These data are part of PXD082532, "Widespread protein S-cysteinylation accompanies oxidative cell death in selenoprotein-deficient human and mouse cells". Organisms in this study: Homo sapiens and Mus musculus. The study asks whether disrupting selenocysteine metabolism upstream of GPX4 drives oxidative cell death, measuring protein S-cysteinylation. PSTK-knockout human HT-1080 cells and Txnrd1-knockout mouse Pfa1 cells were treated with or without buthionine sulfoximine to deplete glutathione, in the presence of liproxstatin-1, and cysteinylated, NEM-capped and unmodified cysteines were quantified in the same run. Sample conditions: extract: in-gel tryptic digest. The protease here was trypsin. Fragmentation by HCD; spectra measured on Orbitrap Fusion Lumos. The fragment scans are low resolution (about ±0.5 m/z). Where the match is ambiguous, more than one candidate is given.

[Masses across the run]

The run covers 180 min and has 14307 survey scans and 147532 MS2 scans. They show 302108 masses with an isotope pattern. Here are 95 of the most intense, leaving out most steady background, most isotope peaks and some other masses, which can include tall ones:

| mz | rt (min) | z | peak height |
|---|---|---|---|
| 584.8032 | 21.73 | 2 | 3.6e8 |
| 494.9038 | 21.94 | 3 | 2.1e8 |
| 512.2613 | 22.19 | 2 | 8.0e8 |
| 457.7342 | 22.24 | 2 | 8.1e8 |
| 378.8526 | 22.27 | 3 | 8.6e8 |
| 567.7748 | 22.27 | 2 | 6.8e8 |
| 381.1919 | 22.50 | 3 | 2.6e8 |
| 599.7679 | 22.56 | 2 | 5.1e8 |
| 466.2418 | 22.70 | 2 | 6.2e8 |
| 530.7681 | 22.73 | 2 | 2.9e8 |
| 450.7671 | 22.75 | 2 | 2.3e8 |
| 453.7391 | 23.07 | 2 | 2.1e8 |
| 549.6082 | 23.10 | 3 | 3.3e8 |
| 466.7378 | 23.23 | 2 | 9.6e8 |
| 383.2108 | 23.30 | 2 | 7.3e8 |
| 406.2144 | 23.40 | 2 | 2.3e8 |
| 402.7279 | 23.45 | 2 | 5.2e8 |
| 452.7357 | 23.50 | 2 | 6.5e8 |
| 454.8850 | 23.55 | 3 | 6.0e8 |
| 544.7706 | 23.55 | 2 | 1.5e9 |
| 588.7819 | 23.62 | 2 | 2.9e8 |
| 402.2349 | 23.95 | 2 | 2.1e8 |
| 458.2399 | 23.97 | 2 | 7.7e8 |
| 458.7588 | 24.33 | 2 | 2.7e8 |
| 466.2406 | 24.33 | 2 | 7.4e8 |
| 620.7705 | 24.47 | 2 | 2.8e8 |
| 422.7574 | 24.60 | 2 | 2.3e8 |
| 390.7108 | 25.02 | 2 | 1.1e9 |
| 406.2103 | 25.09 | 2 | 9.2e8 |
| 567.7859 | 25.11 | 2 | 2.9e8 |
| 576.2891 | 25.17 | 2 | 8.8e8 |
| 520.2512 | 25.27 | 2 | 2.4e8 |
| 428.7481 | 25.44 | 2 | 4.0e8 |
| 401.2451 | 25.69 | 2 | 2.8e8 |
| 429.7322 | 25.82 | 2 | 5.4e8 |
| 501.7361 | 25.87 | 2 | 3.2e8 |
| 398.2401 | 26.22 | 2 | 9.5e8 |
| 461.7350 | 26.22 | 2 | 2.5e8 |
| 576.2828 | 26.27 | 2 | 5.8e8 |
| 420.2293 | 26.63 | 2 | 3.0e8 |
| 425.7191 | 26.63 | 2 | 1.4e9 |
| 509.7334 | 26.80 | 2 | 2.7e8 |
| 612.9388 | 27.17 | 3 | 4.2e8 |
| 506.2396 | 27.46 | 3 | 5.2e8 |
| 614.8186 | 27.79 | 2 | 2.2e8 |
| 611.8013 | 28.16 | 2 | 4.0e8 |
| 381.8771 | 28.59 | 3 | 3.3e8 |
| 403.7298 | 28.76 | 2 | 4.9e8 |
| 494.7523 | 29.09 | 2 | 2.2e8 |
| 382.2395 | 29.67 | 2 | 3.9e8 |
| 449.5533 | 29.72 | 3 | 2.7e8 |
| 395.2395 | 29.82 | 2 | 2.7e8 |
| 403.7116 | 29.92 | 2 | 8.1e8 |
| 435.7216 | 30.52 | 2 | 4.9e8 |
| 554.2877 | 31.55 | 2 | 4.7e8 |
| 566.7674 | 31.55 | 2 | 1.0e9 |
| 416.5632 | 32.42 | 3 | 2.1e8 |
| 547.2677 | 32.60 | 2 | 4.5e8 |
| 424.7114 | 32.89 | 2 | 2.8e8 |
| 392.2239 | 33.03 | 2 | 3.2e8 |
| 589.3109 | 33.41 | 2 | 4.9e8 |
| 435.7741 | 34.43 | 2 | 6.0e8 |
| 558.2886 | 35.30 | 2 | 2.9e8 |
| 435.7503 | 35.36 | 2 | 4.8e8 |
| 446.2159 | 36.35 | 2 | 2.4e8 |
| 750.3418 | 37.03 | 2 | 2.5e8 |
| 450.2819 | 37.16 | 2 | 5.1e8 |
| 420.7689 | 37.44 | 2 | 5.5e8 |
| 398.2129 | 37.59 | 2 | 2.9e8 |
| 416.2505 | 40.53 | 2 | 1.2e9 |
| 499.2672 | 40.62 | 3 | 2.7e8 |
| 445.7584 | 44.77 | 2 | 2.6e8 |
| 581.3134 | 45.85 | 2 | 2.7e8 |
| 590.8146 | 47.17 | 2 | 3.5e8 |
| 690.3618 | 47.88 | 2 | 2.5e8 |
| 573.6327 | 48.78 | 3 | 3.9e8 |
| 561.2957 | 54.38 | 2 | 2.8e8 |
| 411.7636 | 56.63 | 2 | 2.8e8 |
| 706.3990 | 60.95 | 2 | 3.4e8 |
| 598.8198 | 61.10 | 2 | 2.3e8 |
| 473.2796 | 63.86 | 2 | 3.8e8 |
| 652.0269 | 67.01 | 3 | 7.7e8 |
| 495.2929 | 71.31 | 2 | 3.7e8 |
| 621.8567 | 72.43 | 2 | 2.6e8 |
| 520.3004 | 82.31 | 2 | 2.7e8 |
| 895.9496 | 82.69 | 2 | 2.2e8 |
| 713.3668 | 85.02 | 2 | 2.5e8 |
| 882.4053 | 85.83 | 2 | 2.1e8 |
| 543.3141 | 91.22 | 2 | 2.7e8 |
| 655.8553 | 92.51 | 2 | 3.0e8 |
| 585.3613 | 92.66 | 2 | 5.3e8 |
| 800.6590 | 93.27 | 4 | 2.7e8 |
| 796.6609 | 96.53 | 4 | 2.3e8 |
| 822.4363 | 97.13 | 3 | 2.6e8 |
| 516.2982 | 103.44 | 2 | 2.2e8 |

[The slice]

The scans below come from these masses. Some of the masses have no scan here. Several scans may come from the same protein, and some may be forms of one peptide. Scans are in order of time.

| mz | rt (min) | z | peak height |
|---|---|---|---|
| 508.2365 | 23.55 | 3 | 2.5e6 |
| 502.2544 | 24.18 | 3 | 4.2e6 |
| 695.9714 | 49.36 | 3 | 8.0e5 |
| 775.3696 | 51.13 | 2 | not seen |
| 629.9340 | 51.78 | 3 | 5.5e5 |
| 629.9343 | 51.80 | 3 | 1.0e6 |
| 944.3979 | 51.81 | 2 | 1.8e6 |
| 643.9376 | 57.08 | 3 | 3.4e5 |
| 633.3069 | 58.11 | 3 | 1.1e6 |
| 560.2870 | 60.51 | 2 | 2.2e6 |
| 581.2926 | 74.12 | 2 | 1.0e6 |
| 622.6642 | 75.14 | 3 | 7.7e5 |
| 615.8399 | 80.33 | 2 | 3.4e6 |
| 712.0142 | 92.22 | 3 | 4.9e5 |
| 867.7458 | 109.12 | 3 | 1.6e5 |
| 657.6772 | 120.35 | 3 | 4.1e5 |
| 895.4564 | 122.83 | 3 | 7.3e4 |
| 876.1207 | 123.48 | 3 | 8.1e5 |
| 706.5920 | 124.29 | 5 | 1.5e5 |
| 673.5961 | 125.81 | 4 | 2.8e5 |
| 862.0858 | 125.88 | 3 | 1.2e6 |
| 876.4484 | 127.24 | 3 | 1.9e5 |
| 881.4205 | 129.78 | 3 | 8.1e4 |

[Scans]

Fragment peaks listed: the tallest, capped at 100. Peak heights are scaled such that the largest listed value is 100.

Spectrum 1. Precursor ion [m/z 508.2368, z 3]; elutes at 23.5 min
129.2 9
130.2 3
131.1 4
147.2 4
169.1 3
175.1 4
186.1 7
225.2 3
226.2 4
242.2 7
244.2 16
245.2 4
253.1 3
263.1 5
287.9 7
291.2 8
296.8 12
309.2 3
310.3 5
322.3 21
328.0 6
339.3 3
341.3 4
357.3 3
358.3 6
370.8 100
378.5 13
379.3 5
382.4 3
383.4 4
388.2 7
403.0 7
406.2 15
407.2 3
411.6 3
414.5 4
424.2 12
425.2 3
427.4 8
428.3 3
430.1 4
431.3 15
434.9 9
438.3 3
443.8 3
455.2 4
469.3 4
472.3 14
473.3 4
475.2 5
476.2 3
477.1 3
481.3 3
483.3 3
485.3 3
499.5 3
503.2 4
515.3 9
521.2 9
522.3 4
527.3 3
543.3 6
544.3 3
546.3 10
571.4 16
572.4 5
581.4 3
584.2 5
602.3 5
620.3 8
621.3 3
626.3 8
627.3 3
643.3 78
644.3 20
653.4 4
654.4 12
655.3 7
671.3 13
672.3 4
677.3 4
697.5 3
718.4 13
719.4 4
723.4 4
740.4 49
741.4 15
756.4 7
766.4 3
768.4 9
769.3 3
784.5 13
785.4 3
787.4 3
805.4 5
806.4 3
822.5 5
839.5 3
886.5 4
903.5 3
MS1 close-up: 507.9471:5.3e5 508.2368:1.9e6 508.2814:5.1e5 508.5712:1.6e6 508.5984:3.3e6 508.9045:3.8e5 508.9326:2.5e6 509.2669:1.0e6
Candidate: [Acetyl]-EHDPVGQM[Oxidation]VNNPK (0.85); alternatively none of these (0.15)
Identified fragments: y1-H2O at 129.2, y1 at 147.2, y2 at 244.2, b2 at 309.2, y3 at 358.3, b3-H2O at 406.2, b3-H2O+i at 407.2, b3 at 424.2, b3+i at 425.2, y4 at 472.3, y4+i at 473.3, b4-H2O at 503.2, b4 at 521.2, b4+i at 522.3, y5 at 571.4, y5+i at 572.4, b5-H2O at 602.3, b5 at 620.3, b5+i at 621.3, b6 at 677.3, y6 at 718.4, y6+i at 719.4, b7 at 805.4, b7+i at 806.4, y8 at 903.5

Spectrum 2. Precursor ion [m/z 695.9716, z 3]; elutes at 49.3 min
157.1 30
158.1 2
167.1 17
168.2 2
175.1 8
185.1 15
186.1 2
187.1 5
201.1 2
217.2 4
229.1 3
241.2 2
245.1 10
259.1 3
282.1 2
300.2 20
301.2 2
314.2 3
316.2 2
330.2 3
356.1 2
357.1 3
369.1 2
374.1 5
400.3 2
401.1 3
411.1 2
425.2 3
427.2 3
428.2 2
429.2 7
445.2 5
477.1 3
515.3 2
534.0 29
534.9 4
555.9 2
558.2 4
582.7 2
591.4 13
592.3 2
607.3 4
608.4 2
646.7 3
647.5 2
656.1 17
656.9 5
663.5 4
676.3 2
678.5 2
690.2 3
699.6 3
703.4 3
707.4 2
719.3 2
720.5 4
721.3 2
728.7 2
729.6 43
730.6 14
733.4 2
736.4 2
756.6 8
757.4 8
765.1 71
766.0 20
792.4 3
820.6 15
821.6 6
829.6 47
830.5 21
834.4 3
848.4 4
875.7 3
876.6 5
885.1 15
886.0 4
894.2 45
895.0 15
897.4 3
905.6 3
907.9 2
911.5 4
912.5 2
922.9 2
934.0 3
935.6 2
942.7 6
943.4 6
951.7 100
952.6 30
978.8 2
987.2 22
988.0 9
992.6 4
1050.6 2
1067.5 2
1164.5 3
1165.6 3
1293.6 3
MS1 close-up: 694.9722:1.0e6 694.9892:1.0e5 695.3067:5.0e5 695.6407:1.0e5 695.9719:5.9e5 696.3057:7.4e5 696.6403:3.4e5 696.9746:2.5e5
Candidate: [Acetyl]-AADEEAFEDNSEEYIRR (0.85); alternatively none of these (0.15)
Identified fragments: a2 or y1-H2O at 157.1, b2-H2O at 167.1, y1 at 175.1, b2 at 185.1, b3-H2O at 282.1, b3 at 300.2, b4-H2O at 411.1, b4 at 429.2, y8^2 at 534.0, b5 at 558.2, y9^2 at 591.4, y4 at 607.3, y10^2 at 656.1, y11^2 at 729.6, y5 at 736.4, y12^2 at 765.1, y13-H2O^2 at 820.6, y13^2 at 829.6, y14-H2O^2 at 885.1, y14^2 at 894.2, y15^2 at 951.7, y16^2 at 987.2

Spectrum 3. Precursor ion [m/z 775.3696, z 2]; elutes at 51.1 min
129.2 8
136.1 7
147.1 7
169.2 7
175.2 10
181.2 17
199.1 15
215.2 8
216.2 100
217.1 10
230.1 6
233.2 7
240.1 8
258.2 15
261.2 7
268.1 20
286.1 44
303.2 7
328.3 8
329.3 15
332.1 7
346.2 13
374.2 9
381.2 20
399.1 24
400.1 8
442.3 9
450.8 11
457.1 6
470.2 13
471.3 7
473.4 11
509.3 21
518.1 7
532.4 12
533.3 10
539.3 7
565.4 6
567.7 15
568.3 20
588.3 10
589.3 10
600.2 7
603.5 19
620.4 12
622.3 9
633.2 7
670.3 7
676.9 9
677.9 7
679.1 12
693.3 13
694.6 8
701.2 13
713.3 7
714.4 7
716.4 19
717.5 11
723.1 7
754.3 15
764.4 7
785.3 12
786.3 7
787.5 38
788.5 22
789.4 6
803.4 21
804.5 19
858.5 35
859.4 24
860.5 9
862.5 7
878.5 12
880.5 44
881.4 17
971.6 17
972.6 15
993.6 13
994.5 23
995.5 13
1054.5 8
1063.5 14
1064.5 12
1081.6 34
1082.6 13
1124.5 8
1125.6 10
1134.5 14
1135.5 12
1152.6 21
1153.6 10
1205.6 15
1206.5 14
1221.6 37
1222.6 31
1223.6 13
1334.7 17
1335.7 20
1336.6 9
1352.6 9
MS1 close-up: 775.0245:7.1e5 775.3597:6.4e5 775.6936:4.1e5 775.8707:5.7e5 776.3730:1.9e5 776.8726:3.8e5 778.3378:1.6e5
Candidate: SQIC[Nethylmaleimide]DNAALYAQK (0.99)
Identified fragments: y1-H2O at 129.2, imm(Y) at 136.1, y1 at 147.1, b2-NH3 at 199.1, b2 at 216.2, y2-NH3 at 258.2, y3-H2O at 328.3, b3 at 329.3, y3 at 346.2, y4 at 509.3, b4-H2O at 539.3, y5 at 622.3, y6 at 693.3, y12-H2O^2 at 723.1, y7 at 764.4, y8 at 878.5, y9 at 993.6, y10 at 1221.6, y10+i at 1222.6, y11 at 1334.7

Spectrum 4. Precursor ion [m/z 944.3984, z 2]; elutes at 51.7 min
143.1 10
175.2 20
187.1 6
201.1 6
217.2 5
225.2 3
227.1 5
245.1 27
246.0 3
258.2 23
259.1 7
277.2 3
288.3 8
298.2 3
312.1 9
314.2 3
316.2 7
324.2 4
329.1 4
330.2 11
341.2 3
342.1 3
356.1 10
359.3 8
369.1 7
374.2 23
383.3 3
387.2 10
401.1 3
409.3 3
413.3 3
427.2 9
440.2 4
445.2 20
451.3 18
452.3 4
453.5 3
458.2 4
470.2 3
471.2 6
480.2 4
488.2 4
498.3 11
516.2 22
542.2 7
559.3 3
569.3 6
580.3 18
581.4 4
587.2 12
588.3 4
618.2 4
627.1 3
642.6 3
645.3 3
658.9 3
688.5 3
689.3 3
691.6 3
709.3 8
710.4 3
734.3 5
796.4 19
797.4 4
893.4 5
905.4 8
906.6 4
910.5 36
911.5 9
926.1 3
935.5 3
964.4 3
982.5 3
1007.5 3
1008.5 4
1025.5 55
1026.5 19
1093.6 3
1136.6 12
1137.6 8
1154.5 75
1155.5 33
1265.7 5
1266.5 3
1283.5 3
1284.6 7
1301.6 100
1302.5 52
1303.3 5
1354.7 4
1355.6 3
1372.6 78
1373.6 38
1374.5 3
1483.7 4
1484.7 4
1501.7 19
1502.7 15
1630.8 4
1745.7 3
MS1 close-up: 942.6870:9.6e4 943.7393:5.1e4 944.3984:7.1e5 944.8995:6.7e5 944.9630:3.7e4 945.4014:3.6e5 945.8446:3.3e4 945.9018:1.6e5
Candidate: AADEEAFEDNSEEYIR (0.99)
Identified fragments: b2 at 143.1, y1 at 175.2, b3 at 258.2, y2 at 288.3, a4 at 359.3, b4-H2O at 369.1, b4 at 387.2, y3 at 451.3, y3+i at 452.3, a5 at 488.2, b5-H2O at 498.3, b5 at 516.2, a6 at 559.3, b6-H2O at 569.3, y4 at 580.3, y4+i at 581.4, b6 at 587.2, b6+i at 588.3, y5 at 709.3, y5+i at 710.4, b7 at 734.3, y6 at 796.4, y6+i at 797.4, y7-NH3 at 893.4, y7 at 910.5, y7+i at 911.5, precursor-H2O^2 at 935.5, y8-H2O at 1007.5, y8-NH3 at 1008.5, y8 at 1025.5, y8+i at 1026.5, y9-H2O at 1136.6, y9 at 1154.5, y9+i at 1155.5, y10-H2O at 1283.5, y10-NH3 at 1284.6, y10 at 1301.6, y10+i at 1302.5, y11 at 1372.6, y11+i at 1373.6, y12-H2O at 1483.7, y12 at 1501.7, y12+i at 1502.7, y13 at 1630.8, y14 at 1745.7

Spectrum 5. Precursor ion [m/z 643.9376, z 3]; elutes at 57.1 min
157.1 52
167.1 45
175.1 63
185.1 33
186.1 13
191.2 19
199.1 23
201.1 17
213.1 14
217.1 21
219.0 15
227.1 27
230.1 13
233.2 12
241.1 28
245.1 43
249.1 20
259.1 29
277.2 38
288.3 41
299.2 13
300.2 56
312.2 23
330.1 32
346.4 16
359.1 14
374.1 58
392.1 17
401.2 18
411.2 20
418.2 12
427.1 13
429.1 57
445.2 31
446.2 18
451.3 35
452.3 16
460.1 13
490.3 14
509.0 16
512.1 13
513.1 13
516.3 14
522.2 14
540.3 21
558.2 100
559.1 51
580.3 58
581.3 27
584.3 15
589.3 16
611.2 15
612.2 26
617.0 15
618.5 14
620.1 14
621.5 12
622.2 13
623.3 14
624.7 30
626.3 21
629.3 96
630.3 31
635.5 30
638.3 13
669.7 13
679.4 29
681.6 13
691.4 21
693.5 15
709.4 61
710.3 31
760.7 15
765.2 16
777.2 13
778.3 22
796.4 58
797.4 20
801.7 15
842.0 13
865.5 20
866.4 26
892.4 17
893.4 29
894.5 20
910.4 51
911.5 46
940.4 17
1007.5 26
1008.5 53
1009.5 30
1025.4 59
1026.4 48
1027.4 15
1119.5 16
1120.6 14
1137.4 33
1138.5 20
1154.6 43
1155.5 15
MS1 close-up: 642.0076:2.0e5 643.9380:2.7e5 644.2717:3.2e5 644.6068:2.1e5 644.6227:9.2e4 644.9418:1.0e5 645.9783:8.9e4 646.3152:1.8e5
Against scan 4, the neutral mass is about 42.01 Da heavier. The peaks in common include that scan's y2, y3, y4, y5, y6, y7, y8 and y9. Shifted by that mass: scan 4's b2 to 185.1, b3 to 300.2, b4 to 429.1, b5 to 558.2, b6 to 629.3.
Candidate: [Acetyl]-AADEEAFEDNSEEYIR (0.85); alternatively none of these (0.15)
Identified fragments: a2 or y1-H2O at 157.1, b2-H2O at 167.1, y1 at 175.1, b2 at 185.1, y2 at 288.3, b3 at 300.2, a4 at 401.2, b4-H2O at 411.2, b4 at 429.1, y3 at 451.3, b5-H2O at 540.3, b5 at 558.2, y4 at 580.3, y4+i at 581.3, b6 at 629.3, b6+i at 630.3, y5-H2O at 691.4, y5 at 709.4, y5+i at 710.3, y6 at 796.4, y6+i at 797.4, y7-H2O at 892.4, y7-NH3 at 893.4, y7-NH3+i at 894.5, y7 at 910.4, y8 at 1025.4, y8+i at 1026.4, y9 at 1154.6, y9+i at 1155.5

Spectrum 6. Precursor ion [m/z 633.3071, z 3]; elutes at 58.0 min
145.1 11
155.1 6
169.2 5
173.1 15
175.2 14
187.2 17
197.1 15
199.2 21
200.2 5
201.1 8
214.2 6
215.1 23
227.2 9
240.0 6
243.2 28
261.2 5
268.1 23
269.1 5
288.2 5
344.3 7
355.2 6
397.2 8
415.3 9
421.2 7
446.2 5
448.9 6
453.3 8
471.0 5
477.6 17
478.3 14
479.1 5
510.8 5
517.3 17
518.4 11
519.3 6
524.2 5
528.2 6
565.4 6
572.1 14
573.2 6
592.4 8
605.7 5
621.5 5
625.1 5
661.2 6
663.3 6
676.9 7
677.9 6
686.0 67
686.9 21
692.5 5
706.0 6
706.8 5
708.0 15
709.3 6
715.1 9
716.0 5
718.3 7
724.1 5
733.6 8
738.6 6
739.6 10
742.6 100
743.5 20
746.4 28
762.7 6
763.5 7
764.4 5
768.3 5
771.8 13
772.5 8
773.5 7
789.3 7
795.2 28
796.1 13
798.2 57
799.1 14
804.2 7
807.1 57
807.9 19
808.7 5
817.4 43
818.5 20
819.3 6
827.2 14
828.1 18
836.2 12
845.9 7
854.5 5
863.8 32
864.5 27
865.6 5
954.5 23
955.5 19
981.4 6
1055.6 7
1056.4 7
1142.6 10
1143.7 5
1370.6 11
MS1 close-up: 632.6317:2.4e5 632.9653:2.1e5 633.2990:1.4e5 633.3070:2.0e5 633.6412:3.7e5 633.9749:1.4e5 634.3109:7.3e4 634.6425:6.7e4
Candidate: ATIELC[Nethylmaleimide]STHANDASALR (0.99)
Identified fragments: a2 at 145.1, b2-H2O at 155.1, b2 at 173.1, y1 at 175.2, b3-H2O at 268.1, y2 at 288.2, b4-H2O at 397.2, b4 at 415.3, y4 at 446.2, y9^2 at 477.6, y5 at 517.3, y11^2 at 572.1, y12^2 at 686.0, y13^2 at 742.6, y7 at 746.4, y14^2 at 807.1, y8 at 817.4, y8+i at 818.5, y15^2 at 863.8, y9 at 954.5, y10 at 1055.6, y11 at 1142.6, y11+i at 1143.7, y12 at 1370.6

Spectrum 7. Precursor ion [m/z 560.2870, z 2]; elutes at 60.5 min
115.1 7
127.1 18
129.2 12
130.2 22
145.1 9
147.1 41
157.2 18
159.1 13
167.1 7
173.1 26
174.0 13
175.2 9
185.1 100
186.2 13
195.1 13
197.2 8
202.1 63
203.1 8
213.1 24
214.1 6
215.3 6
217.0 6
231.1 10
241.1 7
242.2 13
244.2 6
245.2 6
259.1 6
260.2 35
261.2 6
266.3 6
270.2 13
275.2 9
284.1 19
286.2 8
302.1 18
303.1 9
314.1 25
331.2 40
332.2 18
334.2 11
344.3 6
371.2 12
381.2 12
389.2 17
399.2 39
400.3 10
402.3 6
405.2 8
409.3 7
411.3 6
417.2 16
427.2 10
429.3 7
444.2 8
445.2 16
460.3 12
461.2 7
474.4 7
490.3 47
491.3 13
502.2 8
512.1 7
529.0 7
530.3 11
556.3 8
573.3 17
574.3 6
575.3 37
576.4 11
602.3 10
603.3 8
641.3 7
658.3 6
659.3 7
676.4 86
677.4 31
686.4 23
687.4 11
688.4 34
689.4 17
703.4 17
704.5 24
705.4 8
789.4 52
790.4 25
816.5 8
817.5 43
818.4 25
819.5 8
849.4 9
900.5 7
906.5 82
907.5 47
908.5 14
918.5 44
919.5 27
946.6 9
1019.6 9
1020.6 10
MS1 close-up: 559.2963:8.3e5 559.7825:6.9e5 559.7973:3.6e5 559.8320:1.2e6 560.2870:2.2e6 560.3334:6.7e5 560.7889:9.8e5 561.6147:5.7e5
Candidate: SNELWTEIK (0.99)
Identified fragments: y1 at 147.1, imm(W) at 159.1, b2-NH3 at 185.1, b2 at 202.1, y2-H2O at 242.2, y2 at 260.2, b3-NH3 at 314.1, b3 at 331.2, y3-H2O at 371.2, y3 at 389.2, b4-NH3 at 427.2, b4 at 444.2, y4 at 490.3, y4+i at 491.3, y5-H2O at 658.3, y5-NH3 at 659.3, y5 at 676.4, y5+i at 677.4, y6 at 789.4, y6+i at 790.4, y7-H2O at 900.5, y7 at 918.5, y7+i at 919.5

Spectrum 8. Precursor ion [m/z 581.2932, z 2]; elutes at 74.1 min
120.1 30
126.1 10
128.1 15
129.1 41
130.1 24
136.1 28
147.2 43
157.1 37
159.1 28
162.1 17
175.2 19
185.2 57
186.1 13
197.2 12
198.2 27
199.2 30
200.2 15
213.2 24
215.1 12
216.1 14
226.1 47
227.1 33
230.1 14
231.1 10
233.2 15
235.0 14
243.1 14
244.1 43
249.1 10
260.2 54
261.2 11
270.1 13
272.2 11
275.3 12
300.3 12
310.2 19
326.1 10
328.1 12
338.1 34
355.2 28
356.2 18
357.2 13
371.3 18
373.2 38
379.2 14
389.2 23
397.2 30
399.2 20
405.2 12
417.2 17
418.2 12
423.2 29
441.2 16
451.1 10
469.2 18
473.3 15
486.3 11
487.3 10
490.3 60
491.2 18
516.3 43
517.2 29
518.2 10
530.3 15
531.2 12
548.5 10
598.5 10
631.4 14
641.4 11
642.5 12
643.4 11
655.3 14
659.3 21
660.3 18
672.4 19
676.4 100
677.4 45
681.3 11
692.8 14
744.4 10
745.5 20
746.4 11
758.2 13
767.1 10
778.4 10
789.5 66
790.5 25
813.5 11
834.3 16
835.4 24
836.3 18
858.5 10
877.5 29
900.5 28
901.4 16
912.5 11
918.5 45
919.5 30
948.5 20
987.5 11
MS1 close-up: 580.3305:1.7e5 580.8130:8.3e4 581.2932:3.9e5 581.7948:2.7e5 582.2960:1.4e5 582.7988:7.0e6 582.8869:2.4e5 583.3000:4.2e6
Compared with scan 7, the neutral mass is about 42.01 Da heavier. The peaks in common include scan 7's y1, y2, y3, y4, y5, y6 and y7. Shifted by that mass: scan 7's b2 to 244.1, b3 to 373.2, b4 to 486.3.
Candidate: [Acetyl]-SNELWTEIK (0.60); alternatively none of these (0.40)
Identified fragments: y1-H2O at 129.1, y1 at 147.2, imm(W) at 159.1, a2 at 216.1, b2-H2O at 226.1, y2-NH3 at 243.1, b2 at 244.1, y2 at 260.2, b3-H2O at 355.2, y3-H2O at 371.3, b3 at 373.2, y3 at 389.2, b4-NH3 at 469.2, y4-NH3 at 473.3, b4 at 486.3, y4 at 490.3, y4+i at 491.2, b5-NH3 at 655.3, y5-NH3 at 659.3, b5 at 672.4, y5 at 676.4, y5+i at 677.4, y6 at 789.5, y6+i at 790.5, y7-H2O at 900.5, y7 at 918.5, y7+i at 919.5

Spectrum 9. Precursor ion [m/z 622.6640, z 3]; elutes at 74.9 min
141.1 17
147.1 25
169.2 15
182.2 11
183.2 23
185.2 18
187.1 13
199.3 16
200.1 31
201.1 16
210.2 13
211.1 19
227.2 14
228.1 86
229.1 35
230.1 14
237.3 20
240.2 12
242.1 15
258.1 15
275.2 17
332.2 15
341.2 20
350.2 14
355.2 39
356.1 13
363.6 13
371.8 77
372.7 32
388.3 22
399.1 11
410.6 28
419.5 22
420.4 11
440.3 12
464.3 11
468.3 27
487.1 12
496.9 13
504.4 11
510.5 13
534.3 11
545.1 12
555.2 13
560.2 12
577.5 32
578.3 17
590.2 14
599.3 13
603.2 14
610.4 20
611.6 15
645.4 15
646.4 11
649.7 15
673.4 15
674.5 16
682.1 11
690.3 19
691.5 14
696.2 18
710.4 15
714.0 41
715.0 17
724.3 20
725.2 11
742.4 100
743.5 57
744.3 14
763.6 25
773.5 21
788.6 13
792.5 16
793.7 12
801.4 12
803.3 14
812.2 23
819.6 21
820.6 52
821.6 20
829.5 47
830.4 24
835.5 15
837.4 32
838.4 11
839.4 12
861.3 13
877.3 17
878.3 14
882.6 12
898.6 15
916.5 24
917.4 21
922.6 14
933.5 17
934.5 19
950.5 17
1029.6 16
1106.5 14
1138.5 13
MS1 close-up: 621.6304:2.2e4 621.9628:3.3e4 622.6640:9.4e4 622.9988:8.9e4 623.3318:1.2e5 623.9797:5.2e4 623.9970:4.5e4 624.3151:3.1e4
Candidate: [Acetyl]-ANIVHLM[Oxidation]LSSPEQIQK (0.85); alternatively none of these (0.15)
Identified fragments: y1 at 147.1, a2 at 200.1, b2-NH3 at 211.1, b2 at 228.1, y2-NH3 at 258.1, y2 at 275.2, b3 at 341.2, y6^2 at 371.8, y3 at 388.3, b7^2 at 419.5, b4 at 440.3, y5 at 645.4, b6-NH3 at 673.4, b6 at 690.3, y12^2 at 714.0, y6 at 742.4, y6+i at 743.5, y13^2 at 763.6, y7 at 829.5, y7+i at 830.4, b7 at 837.4, b7+i at 838.4, y8 at 916.5, b8 at 950.5, y9 at 1029.6, b10-H2O at 1106.5

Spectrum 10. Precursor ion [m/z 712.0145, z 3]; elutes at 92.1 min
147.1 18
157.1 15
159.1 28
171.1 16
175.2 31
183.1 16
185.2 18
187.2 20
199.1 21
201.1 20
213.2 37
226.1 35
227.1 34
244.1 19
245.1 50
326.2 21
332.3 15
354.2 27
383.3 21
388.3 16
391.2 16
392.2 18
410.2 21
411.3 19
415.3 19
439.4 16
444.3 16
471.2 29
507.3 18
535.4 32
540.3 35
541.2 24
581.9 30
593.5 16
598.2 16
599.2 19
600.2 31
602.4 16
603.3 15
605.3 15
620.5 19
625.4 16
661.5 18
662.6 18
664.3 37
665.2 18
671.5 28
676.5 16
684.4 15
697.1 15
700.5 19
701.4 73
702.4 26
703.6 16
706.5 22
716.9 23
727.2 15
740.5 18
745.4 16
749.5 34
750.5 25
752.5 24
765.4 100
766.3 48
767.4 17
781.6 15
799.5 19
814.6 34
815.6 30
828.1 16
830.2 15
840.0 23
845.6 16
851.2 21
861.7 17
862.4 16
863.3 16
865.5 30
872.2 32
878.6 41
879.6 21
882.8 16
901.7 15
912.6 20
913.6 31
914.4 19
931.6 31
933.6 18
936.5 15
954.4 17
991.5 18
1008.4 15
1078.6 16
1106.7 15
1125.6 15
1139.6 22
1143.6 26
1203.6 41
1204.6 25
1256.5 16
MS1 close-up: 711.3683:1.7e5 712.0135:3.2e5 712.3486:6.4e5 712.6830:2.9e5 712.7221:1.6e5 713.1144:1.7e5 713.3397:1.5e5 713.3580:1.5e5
Candidate: EDFPQKWPDLLTEM[Oxidation]VNR (0.99)
Identified fragments: y1-H2O at 157.1, imm(W) at 159.1, y1 at 175.2, b2 at 245.1, y3 at 388.3, b3 at 392.2, b4-H2O at 471.2, y4 at 535.4, y14^3 at 581.9, b5-H2O at 599.2, y10^2 at 602.4, y5 at 664.3, y5+i at 665.2, b6 at 745.4, y6 at 765.4, y6+i at 766.3, y14^2 at 872.2, y7 at 878.6, y7+i at 879.6, b7-H2O at 913.6, b7-H2O+i at 914.4, b7 at 931.6, y8 at 991.5, y9 at 1106.7, b9 at 1143.6, y10 at 1203.6, y10+i at 1204.6, b10 at 1256.5

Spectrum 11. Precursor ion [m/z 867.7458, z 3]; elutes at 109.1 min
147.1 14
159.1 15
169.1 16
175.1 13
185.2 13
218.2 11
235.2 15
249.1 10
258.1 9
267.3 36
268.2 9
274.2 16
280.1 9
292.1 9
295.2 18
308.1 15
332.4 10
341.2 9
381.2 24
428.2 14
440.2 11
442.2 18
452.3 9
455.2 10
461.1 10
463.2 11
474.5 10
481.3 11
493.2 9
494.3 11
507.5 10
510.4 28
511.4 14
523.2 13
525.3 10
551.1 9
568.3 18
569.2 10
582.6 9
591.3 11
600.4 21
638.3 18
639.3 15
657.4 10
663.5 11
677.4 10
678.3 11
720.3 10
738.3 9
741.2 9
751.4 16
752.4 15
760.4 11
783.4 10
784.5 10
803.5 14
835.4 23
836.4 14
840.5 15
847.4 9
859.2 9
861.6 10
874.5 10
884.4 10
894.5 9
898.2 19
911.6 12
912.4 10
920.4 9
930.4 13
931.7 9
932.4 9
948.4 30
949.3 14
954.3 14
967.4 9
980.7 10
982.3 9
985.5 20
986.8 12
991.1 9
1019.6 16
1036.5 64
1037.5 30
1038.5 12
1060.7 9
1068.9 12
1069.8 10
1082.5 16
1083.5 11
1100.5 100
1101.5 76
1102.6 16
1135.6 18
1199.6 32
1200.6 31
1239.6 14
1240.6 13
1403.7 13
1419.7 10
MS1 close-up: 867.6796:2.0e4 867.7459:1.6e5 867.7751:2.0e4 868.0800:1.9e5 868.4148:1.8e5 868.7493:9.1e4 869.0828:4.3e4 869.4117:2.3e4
Candidate: FFEGPVTGIFSGYVN[Deamidated]SM[Oxidation]LQEYAK (0.98)
Identified fragments: y1 at 147.1, y2 at 218.2, a2 at 267.3, b2 at 295.2, y3 at 381.2, b4-H2O at 463.2, b4 at 481.3, y4 at 510.4, y10^2 at 600.4, y5 at 638.3, b6 at 677.4, y6 at 751.4, b7-H2O at 760.4, b8 at 835.4, b8+i at 836.4, b9 at 948.4, b9+i at 949.3, y8 at 985.5, y9-H2O at 1082.5, y9 at 1100.5, y9+i at 1101.5, y10 at 1199.6, b12 at 1239.6, b12+i at 1240.6, y12 at 1419.7

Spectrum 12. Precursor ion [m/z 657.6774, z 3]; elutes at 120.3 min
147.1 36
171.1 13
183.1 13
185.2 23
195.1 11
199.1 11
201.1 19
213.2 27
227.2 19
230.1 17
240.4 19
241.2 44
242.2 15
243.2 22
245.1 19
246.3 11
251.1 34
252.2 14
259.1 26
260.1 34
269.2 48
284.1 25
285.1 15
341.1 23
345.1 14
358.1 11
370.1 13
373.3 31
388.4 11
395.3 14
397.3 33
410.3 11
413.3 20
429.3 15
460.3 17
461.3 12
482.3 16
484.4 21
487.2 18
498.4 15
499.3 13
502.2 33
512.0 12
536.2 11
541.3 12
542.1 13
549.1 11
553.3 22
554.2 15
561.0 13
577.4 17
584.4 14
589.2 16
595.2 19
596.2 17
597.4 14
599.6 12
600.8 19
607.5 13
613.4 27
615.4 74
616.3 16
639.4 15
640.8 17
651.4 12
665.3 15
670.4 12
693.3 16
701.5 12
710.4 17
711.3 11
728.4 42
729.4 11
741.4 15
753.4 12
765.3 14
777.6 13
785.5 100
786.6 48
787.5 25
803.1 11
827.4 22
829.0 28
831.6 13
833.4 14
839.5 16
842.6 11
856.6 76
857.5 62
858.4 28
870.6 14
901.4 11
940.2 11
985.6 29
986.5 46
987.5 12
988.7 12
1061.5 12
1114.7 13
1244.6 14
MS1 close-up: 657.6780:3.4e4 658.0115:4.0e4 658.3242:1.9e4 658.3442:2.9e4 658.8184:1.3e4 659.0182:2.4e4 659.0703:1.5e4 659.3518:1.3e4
Candidate: [Acetyl]-LLQTDDEEEAGLLELLK (0.85); alternatively none of these (0.15)
Identified fragments: y1 at 147.1, a2 at 241.2, y2-NH3 at 243.2, y2 at 260.1, b2 at 269.2, y3 at 373.3, b3 at 397.3, b4 at 498.4, y4 at 502.2, y5 at 615.4, y5+i at 616.3, y6 or b6 at 728.4, y7 at 785.5, y7+i at 786.6, y8 or b15^2 at 856.6, y9 at 985.6, b8 at 986.5, b8+i at 987.5, y10 at 1114.7

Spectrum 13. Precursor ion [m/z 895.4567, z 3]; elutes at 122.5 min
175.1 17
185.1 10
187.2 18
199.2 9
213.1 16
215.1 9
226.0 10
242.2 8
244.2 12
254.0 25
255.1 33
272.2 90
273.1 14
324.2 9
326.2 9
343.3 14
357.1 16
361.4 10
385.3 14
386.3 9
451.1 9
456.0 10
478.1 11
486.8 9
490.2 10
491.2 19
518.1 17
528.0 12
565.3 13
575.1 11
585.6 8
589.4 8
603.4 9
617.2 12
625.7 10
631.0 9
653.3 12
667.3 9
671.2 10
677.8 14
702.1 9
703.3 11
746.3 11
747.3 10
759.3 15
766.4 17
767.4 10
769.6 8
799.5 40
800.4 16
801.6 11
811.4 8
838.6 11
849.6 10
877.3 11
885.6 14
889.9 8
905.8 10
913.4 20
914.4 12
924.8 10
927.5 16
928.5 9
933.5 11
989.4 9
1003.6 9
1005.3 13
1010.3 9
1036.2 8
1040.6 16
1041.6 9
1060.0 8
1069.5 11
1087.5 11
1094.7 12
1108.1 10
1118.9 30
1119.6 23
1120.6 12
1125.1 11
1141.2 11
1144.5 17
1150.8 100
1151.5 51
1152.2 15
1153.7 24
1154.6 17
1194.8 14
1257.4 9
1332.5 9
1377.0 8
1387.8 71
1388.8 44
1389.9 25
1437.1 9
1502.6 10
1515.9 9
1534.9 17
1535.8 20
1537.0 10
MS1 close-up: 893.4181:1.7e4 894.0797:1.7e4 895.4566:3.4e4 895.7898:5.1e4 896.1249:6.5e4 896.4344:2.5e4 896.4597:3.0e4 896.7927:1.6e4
Candidate: [Acetyl]-NDIPSSYM[Oxidation]ALFPHLLQPVLWER (0.85); alternatively none of these (0.15)
Identified fragments: y1 at 175.1, a2 at 244.2, b2-NH3 at 255.1, b2 at 272.2, b3 at 385.3, y3 at 490.2, y4 at 603.4, b13^2 at 766.4, y6 at 799.5, y6+i at 800.4, y7 at 927.5, y7+i at 928.5, y15^2 at 933.5, y8 at 1040.6, y19^2 at 1150.8, y9 at 1153.7, y9+i at 1154.6, y11 at 1387.8, y11+i at 1388.8, y12 at 1534.9, y12+i at 1535.8

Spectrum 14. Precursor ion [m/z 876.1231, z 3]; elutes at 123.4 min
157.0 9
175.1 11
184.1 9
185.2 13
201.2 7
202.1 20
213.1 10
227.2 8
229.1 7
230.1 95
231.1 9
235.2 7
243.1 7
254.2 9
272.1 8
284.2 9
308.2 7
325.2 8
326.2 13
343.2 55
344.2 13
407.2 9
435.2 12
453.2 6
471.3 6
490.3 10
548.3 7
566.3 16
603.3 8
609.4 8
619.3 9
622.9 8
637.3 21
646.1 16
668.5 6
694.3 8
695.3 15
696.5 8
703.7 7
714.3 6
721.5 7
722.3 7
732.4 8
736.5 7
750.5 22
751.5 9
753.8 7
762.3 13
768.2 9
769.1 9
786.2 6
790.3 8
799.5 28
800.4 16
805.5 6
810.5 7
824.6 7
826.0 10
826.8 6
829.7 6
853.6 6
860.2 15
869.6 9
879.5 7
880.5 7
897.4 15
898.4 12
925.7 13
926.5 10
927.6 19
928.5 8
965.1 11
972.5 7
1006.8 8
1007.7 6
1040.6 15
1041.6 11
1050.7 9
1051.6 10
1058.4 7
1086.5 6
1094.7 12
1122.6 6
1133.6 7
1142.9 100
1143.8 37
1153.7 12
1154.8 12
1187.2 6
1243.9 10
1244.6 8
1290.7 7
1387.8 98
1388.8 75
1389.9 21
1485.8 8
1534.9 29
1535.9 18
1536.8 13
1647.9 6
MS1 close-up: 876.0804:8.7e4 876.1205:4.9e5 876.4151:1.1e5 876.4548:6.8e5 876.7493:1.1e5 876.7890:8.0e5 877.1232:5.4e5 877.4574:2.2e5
Compared with scan 13, the neutral mass is about 58.00 Da lighter. The peaks in common include that scan's y3, y4, y6, y7, y8, y9, y11 and y12.
Candidate: NDIPSSYMALFPHLLQPVLWER (0.99)
Identified fragments: y1-H2O at 157.0, y1 at 175.1, a2 at 202.1, b2-NH3 at 213.1, b2 at 230.1, b3-H2O at 325.2, b3-NH3 at 326.2, b3 at 343.2, y3 at 490.3, y4 at 603.3, y10^2 at 646.1, y11^2 at 694.3, y19^3 at 762.3, y12^2 at 768.2, y6 at 799.5, y6+i at 800.4, y13^2 at 824.6, y14^2 at 860.2, y15^2 at 925.7, y7 at 927.6, y7+i at 928.5, y8 at 1040.6, y8+i at 1041.6, y17^2 at 1050.7, y19-H2O^2 at 1133.6, y19^2 at 1142.9, y9 at 1153.7, y10 at 1290.7, y11 at 1387.8, y11+i at 1388.8, y12 at 1534.9, y12+i at 1535.9, y13 at 1647.9

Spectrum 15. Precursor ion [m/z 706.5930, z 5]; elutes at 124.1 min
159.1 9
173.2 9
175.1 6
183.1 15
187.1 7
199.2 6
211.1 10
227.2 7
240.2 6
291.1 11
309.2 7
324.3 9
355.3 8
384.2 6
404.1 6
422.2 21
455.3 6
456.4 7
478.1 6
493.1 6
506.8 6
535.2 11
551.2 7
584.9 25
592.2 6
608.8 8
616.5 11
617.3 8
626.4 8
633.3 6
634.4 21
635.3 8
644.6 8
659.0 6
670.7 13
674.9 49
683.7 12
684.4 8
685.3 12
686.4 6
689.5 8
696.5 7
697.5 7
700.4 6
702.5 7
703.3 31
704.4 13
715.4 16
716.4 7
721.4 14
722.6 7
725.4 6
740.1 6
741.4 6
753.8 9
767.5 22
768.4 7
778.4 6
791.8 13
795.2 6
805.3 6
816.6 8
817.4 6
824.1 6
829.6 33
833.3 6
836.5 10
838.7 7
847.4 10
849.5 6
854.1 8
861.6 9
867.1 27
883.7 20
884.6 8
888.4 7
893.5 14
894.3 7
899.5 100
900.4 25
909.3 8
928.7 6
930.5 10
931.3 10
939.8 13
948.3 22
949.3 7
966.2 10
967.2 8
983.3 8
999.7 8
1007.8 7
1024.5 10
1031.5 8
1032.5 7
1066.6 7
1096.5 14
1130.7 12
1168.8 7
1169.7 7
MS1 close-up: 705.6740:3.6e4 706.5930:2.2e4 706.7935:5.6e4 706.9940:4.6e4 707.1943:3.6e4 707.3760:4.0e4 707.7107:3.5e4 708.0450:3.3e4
Candidate: [Acetyl]-EHLLVSIPLLINHLQAESIVVHTYAAHALER (0.85); alternatively none of these (0.15)
Identified fragments: y1 at 175.1, b2-H2O at 291.1, b2 at 309.2, b3 at 422.2, b4 at 535.2, y10^2 at 584.9, b5-H2O at 616.5, b5 at 634.4, b5+i at 635.3, y6 at 696.5, b6 at 721.4, y7 at 767.5, y7+i at 768.4, y21^3 at 791.8, b7-H2O at 816.6, y22^3 at 829.6, y24^3 at 899.5, y8 at 930.5, y17^2 at 948.3, y26^3 at 966.2, y9 at 1031.5, y10 at 1168.8, y10+i at 1169.7

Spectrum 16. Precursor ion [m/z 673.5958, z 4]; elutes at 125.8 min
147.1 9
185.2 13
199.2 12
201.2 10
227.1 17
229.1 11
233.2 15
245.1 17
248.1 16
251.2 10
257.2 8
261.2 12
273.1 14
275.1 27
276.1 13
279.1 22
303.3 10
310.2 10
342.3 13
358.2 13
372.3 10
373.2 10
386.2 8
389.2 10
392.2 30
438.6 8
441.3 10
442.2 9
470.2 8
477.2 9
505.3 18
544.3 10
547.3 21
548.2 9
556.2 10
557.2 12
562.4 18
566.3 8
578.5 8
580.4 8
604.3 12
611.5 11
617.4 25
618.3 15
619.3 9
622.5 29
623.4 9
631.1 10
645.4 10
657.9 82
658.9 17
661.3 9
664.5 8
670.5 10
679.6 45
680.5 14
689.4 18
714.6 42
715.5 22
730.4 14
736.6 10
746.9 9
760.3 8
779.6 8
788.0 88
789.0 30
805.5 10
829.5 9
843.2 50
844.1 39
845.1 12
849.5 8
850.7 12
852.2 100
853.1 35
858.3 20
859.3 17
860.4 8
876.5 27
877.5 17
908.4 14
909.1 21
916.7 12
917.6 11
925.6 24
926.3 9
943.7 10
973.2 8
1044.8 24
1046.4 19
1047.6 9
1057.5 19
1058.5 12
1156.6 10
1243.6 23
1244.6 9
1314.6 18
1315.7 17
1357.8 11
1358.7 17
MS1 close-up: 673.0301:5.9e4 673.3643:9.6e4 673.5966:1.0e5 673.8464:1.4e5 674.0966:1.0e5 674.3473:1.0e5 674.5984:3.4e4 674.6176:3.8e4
Candidate: YDLLVSNAIQFLASVC[Nethylmaleimide]ERPHYK (0.99)
Identified fragments: y1 at 147.1, b2 at 279.1, y2 at 310.2, b3 at 392.2, b4 at 505.3, y4 at 544.3, b5 at 604.3, y9^2 at 622.5, y10^2 at 657.9, b12^2 at 689.4, y11^2 at 714.6, y12^2 at 788.0, b7 at 805.5, y6 at 829.5, y13^2 at 852.2, b8 at 876.5, b8+i at 877.5, y17^2 at 1044.8, y7 at 1057.5, y7+i at 1058.5, y8 at 1156.6, y9 at 1243.6, y9+i at 1244.6, y10 at 1314.6, y10+i at 1315.7

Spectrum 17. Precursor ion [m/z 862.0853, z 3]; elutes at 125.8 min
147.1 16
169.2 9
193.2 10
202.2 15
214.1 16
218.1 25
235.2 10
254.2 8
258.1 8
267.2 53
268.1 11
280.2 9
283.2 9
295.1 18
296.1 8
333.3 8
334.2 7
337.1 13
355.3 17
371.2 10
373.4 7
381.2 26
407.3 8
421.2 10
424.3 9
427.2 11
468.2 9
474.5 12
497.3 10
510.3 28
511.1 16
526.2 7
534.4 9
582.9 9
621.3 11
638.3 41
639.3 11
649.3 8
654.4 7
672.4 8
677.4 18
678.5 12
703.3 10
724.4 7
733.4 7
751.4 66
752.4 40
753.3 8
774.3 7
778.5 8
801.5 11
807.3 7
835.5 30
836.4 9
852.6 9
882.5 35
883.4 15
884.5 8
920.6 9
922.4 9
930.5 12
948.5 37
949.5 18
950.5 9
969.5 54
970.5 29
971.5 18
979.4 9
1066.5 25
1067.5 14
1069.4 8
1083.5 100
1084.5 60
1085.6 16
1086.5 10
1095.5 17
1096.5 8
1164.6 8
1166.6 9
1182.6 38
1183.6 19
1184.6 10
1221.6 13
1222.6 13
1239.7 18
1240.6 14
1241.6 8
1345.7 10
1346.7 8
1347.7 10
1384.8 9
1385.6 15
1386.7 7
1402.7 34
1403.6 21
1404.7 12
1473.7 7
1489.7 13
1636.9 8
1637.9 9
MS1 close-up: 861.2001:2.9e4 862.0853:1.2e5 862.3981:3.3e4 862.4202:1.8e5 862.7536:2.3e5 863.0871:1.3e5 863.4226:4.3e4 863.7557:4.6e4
Compared with scan 11, the neutral mass is about 16.98 Da lighter. Shared peaks include that scan's b9, b12, y1, y2, y3, y4, y5 and y6. Moved by the same mass: that scan's y9 to 1083.5.
Candidate: FFEGPVTGIFSGYVNSMLQEYAK (0.99)
Identified fragments: y1 at 147.1, y2 at 218.1, a2 at 267.2, b2 at 295.1, y3 at 381.2, b3 at 424.3, y4 at 510.3, y5-NH3 at 621.3, y5 at 638.3, y5+i at 639.3, a6 at 649.3, b6 at 677.4, y6-H2O at 733.4, y6 at 751.4, y6+i at 752.4, b7 at 778.5, a8 at 807.3, b8 at 835.5, b8+i at 836.4, y7 at 882.5, y7+i at 883.4, b9-H2O at 930.5, b9 at 948.5, b9+i at 949.5, y8 at 969.5, y8+i at 970.5, y9-NH3 at 1066.5, y9-NH3+i at 1067.5, y9 at 1083.5, y9+i at 1084.5, b10 at 1095.5, b10+i at 1096.5, y10 or b11 at 1182.6, b12-H2O at 1221.6, b12 at 1239.7, b12+i at 1240.6, y11 at 1345.7, y11+i at 1346.7, y12-NH3 at 1385.6, y12-NH3+i at 1386.7, y12 or b13 at 1402.7, a14 at 1473.7, y13 at 1489.7, y14 at 1636.9, y14+i at 1637.9

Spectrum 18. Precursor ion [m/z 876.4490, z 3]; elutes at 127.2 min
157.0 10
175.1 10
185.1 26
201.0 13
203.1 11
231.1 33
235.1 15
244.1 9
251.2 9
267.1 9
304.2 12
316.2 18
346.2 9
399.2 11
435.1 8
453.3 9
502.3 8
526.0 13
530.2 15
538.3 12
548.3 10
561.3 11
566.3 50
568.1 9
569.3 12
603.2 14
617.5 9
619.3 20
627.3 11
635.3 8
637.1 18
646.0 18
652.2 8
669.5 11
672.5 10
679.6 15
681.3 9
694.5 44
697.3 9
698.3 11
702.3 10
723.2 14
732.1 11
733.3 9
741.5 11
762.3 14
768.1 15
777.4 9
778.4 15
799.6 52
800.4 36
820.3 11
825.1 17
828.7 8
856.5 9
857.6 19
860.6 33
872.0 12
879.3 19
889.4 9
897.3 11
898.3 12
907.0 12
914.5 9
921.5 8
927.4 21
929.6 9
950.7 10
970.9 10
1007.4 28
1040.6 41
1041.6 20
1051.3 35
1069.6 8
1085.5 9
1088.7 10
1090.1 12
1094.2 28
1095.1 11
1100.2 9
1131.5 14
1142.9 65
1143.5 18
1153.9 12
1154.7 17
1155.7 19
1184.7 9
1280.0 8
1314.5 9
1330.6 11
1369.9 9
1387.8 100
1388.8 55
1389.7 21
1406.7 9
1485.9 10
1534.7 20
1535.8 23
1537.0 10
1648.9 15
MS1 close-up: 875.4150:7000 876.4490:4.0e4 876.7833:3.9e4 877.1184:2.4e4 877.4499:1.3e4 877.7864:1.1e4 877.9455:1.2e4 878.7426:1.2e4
Relative to scan 14, the neutral mass is about 0.98 Da heavier. The peaks in common include scan 14's y7, y8, y10^2, y11, y11^2, y12, y12^2 and y19^2.
Candidate: N[Deamidated]DIPSSYMALFPHLLQPVLWER (0.90)
Identified fragments: y1-H2O at 157.0, y1 at 175.1, a2 at 203.1, b2 at 231.1, y2 at 304.2, a3 at 316.2, y4 at 603.2, y10^2 at 646.0, b12^2 at 669.5, y11^2 at 694.5, y5 at 702.3, y12^2 at 768.1, b7 at 778.4, y6 at 799.6, y7 at 927.4, y16^2 at 1007.4, y8 at 1040.6, y8+i at 1041.6, b19^2 at 1069.6, y18^2 at 1094.2, y19^2 at 1142.9, y11 at 1387.8, y11+i at 1388.8, y12 at 1534.7, y12+i at 1535.8

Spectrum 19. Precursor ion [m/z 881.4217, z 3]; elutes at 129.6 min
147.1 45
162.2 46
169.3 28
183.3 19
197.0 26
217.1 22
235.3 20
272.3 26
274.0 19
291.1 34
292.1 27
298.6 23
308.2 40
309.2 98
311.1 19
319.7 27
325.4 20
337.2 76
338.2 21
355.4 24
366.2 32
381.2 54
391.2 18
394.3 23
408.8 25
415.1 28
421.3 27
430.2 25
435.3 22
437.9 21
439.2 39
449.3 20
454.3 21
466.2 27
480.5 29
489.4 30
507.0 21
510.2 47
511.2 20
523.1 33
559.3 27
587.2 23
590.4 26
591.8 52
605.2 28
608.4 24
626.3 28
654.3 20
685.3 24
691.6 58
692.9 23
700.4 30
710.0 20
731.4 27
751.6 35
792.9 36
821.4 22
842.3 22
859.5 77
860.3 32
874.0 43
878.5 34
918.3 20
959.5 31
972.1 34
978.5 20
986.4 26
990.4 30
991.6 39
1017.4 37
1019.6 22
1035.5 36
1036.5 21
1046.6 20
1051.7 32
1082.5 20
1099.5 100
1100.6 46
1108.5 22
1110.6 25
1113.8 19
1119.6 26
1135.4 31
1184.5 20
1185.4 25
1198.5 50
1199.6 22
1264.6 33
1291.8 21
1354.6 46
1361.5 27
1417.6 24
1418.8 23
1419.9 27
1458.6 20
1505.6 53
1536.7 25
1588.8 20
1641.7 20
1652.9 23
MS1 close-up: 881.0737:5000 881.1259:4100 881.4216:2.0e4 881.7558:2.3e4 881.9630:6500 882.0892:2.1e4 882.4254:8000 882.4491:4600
Relative to scan 11, this peptide measures about 41.03 Da heavier. Recurring here: scan 11's y1, y3, y4 and y6.
Candidate: [Acetyl]-FFEGPVTGIFSGYVNSM[Oxidation]LQEYAK (0.65); alternatively none of these (0.35)
Identified fragments: y1 at 147.1, a1 at 162.2, a2 at 309.2, y5^2 at 319.7, b2 at 337.2, y3 at 381.2, b3 at 466.2, y4 at 510.2, y4+i at 511.2, b4 at 523.1, y12^2 at 710.0, y6 at 751.6, b9 at 990.4, y9 at 1099.5, y9+i at 1100.6, b10-H2O at 1119.6, y10 at 1198.5, y10+i at 1199.6, y13 at 1505.6, y14 at 1652.9

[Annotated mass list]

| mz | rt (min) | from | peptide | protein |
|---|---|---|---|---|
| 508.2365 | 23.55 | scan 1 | [Acetyl]-EHDPVGQM[Oxidation]VNNPK | CSE1L |
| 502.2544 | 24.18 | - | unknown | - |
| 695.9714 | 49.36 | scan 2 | [Acetyl]-AADEEAFEDNSEEYIRR | CSE1L |
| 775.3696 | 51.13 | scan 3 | SQIC[Nethylmaleimide]DNAALYAQK | CSE1L |
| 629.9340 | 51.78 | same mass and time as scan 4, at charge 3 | AADEEAFEDNSEEYIR | CSE1L |
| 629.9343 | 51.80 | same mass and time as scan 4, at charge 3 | AADEEAFEDNSEEYIR | CSE1L |
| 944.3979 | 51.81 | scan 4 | AADEEAFEDNSEEYIR | CSE1L |
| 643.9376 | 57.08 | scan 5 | [Acetyl]-AADEEAFEDNSEEYIR | CSE1L |
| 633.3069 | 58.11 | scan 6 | ATIELC[Nethylmaleimide]STHANDASALR | CSE1L |
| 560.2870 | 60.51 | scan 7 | SNELWTEIK | CSE1L |
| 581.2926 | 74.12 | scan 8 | [Acetyl]-SNELWTEIK (uncertain) | CSE1L, if the peptide is right |
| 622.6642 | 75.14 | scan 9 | [Acetyl]-ANIVHLM[Oxidation]LSSPEQIQK | CSE1L |
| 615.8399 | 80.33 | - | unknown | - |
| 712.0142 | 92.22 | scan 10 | EDFPQKWPDLLTEM[Oxidation]VNR | CSE1L |
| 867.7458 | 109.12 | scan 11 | FFEGPVTGIFSGYVN[Deamidated]SM[Oxidation]LQEYAK | CSE1L |
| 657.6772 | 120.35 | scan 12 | [Acetyl]-LLQTDDEEEAGLLELLK | CSE1L |
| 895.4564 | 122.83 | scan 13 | [Acetyl]-NDIPSSYM[Oxidation]ALFPHLLQPVLWER | CSE1L |
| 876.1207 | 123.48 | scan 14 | NDIPSSYMALFPHLLQPVLWER | CSE1L |
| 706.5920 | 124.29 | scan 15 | [Acetyl]-EHLLVSIPLLINHLQAESIVVHTYAAHALER | CSE1L |
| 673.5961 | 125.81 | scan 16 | YDLLVSNAIQFLASVC[Nethylmaleimide]ERPHYK | CSE1L |
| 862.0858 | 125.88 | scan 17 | FFEGPVTGIFSGYVNSMLQEYAK | CSE1L |
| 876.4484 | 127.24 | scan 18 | N[Deamidated]DIPSSYMALFPHLLQPVLWER | CSE1L |
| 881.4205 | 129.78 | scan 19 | [Acetyl]-FFEGPVTGIFSGYVNSM[Oxidation]LQEYAK (uncertain) | CSE1L, if the peptide is right |

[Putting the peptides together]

- Scans 1, 2, 3, 4, 5, 6, 7, 9, 10, 11, 12, 13, 14, 15, 16, 17 and 18: 13 peptides of Exportin-2 (CSE1L, P55060, Homo sapiens). These scans cover residues 94-109, 121-137, 166-174, 190-206, 252-281, 310-331, 356-372, 396-418, 498-528, 676-697 and 913-925 of its 971 residues. Scans 8 and 19 may belong here too.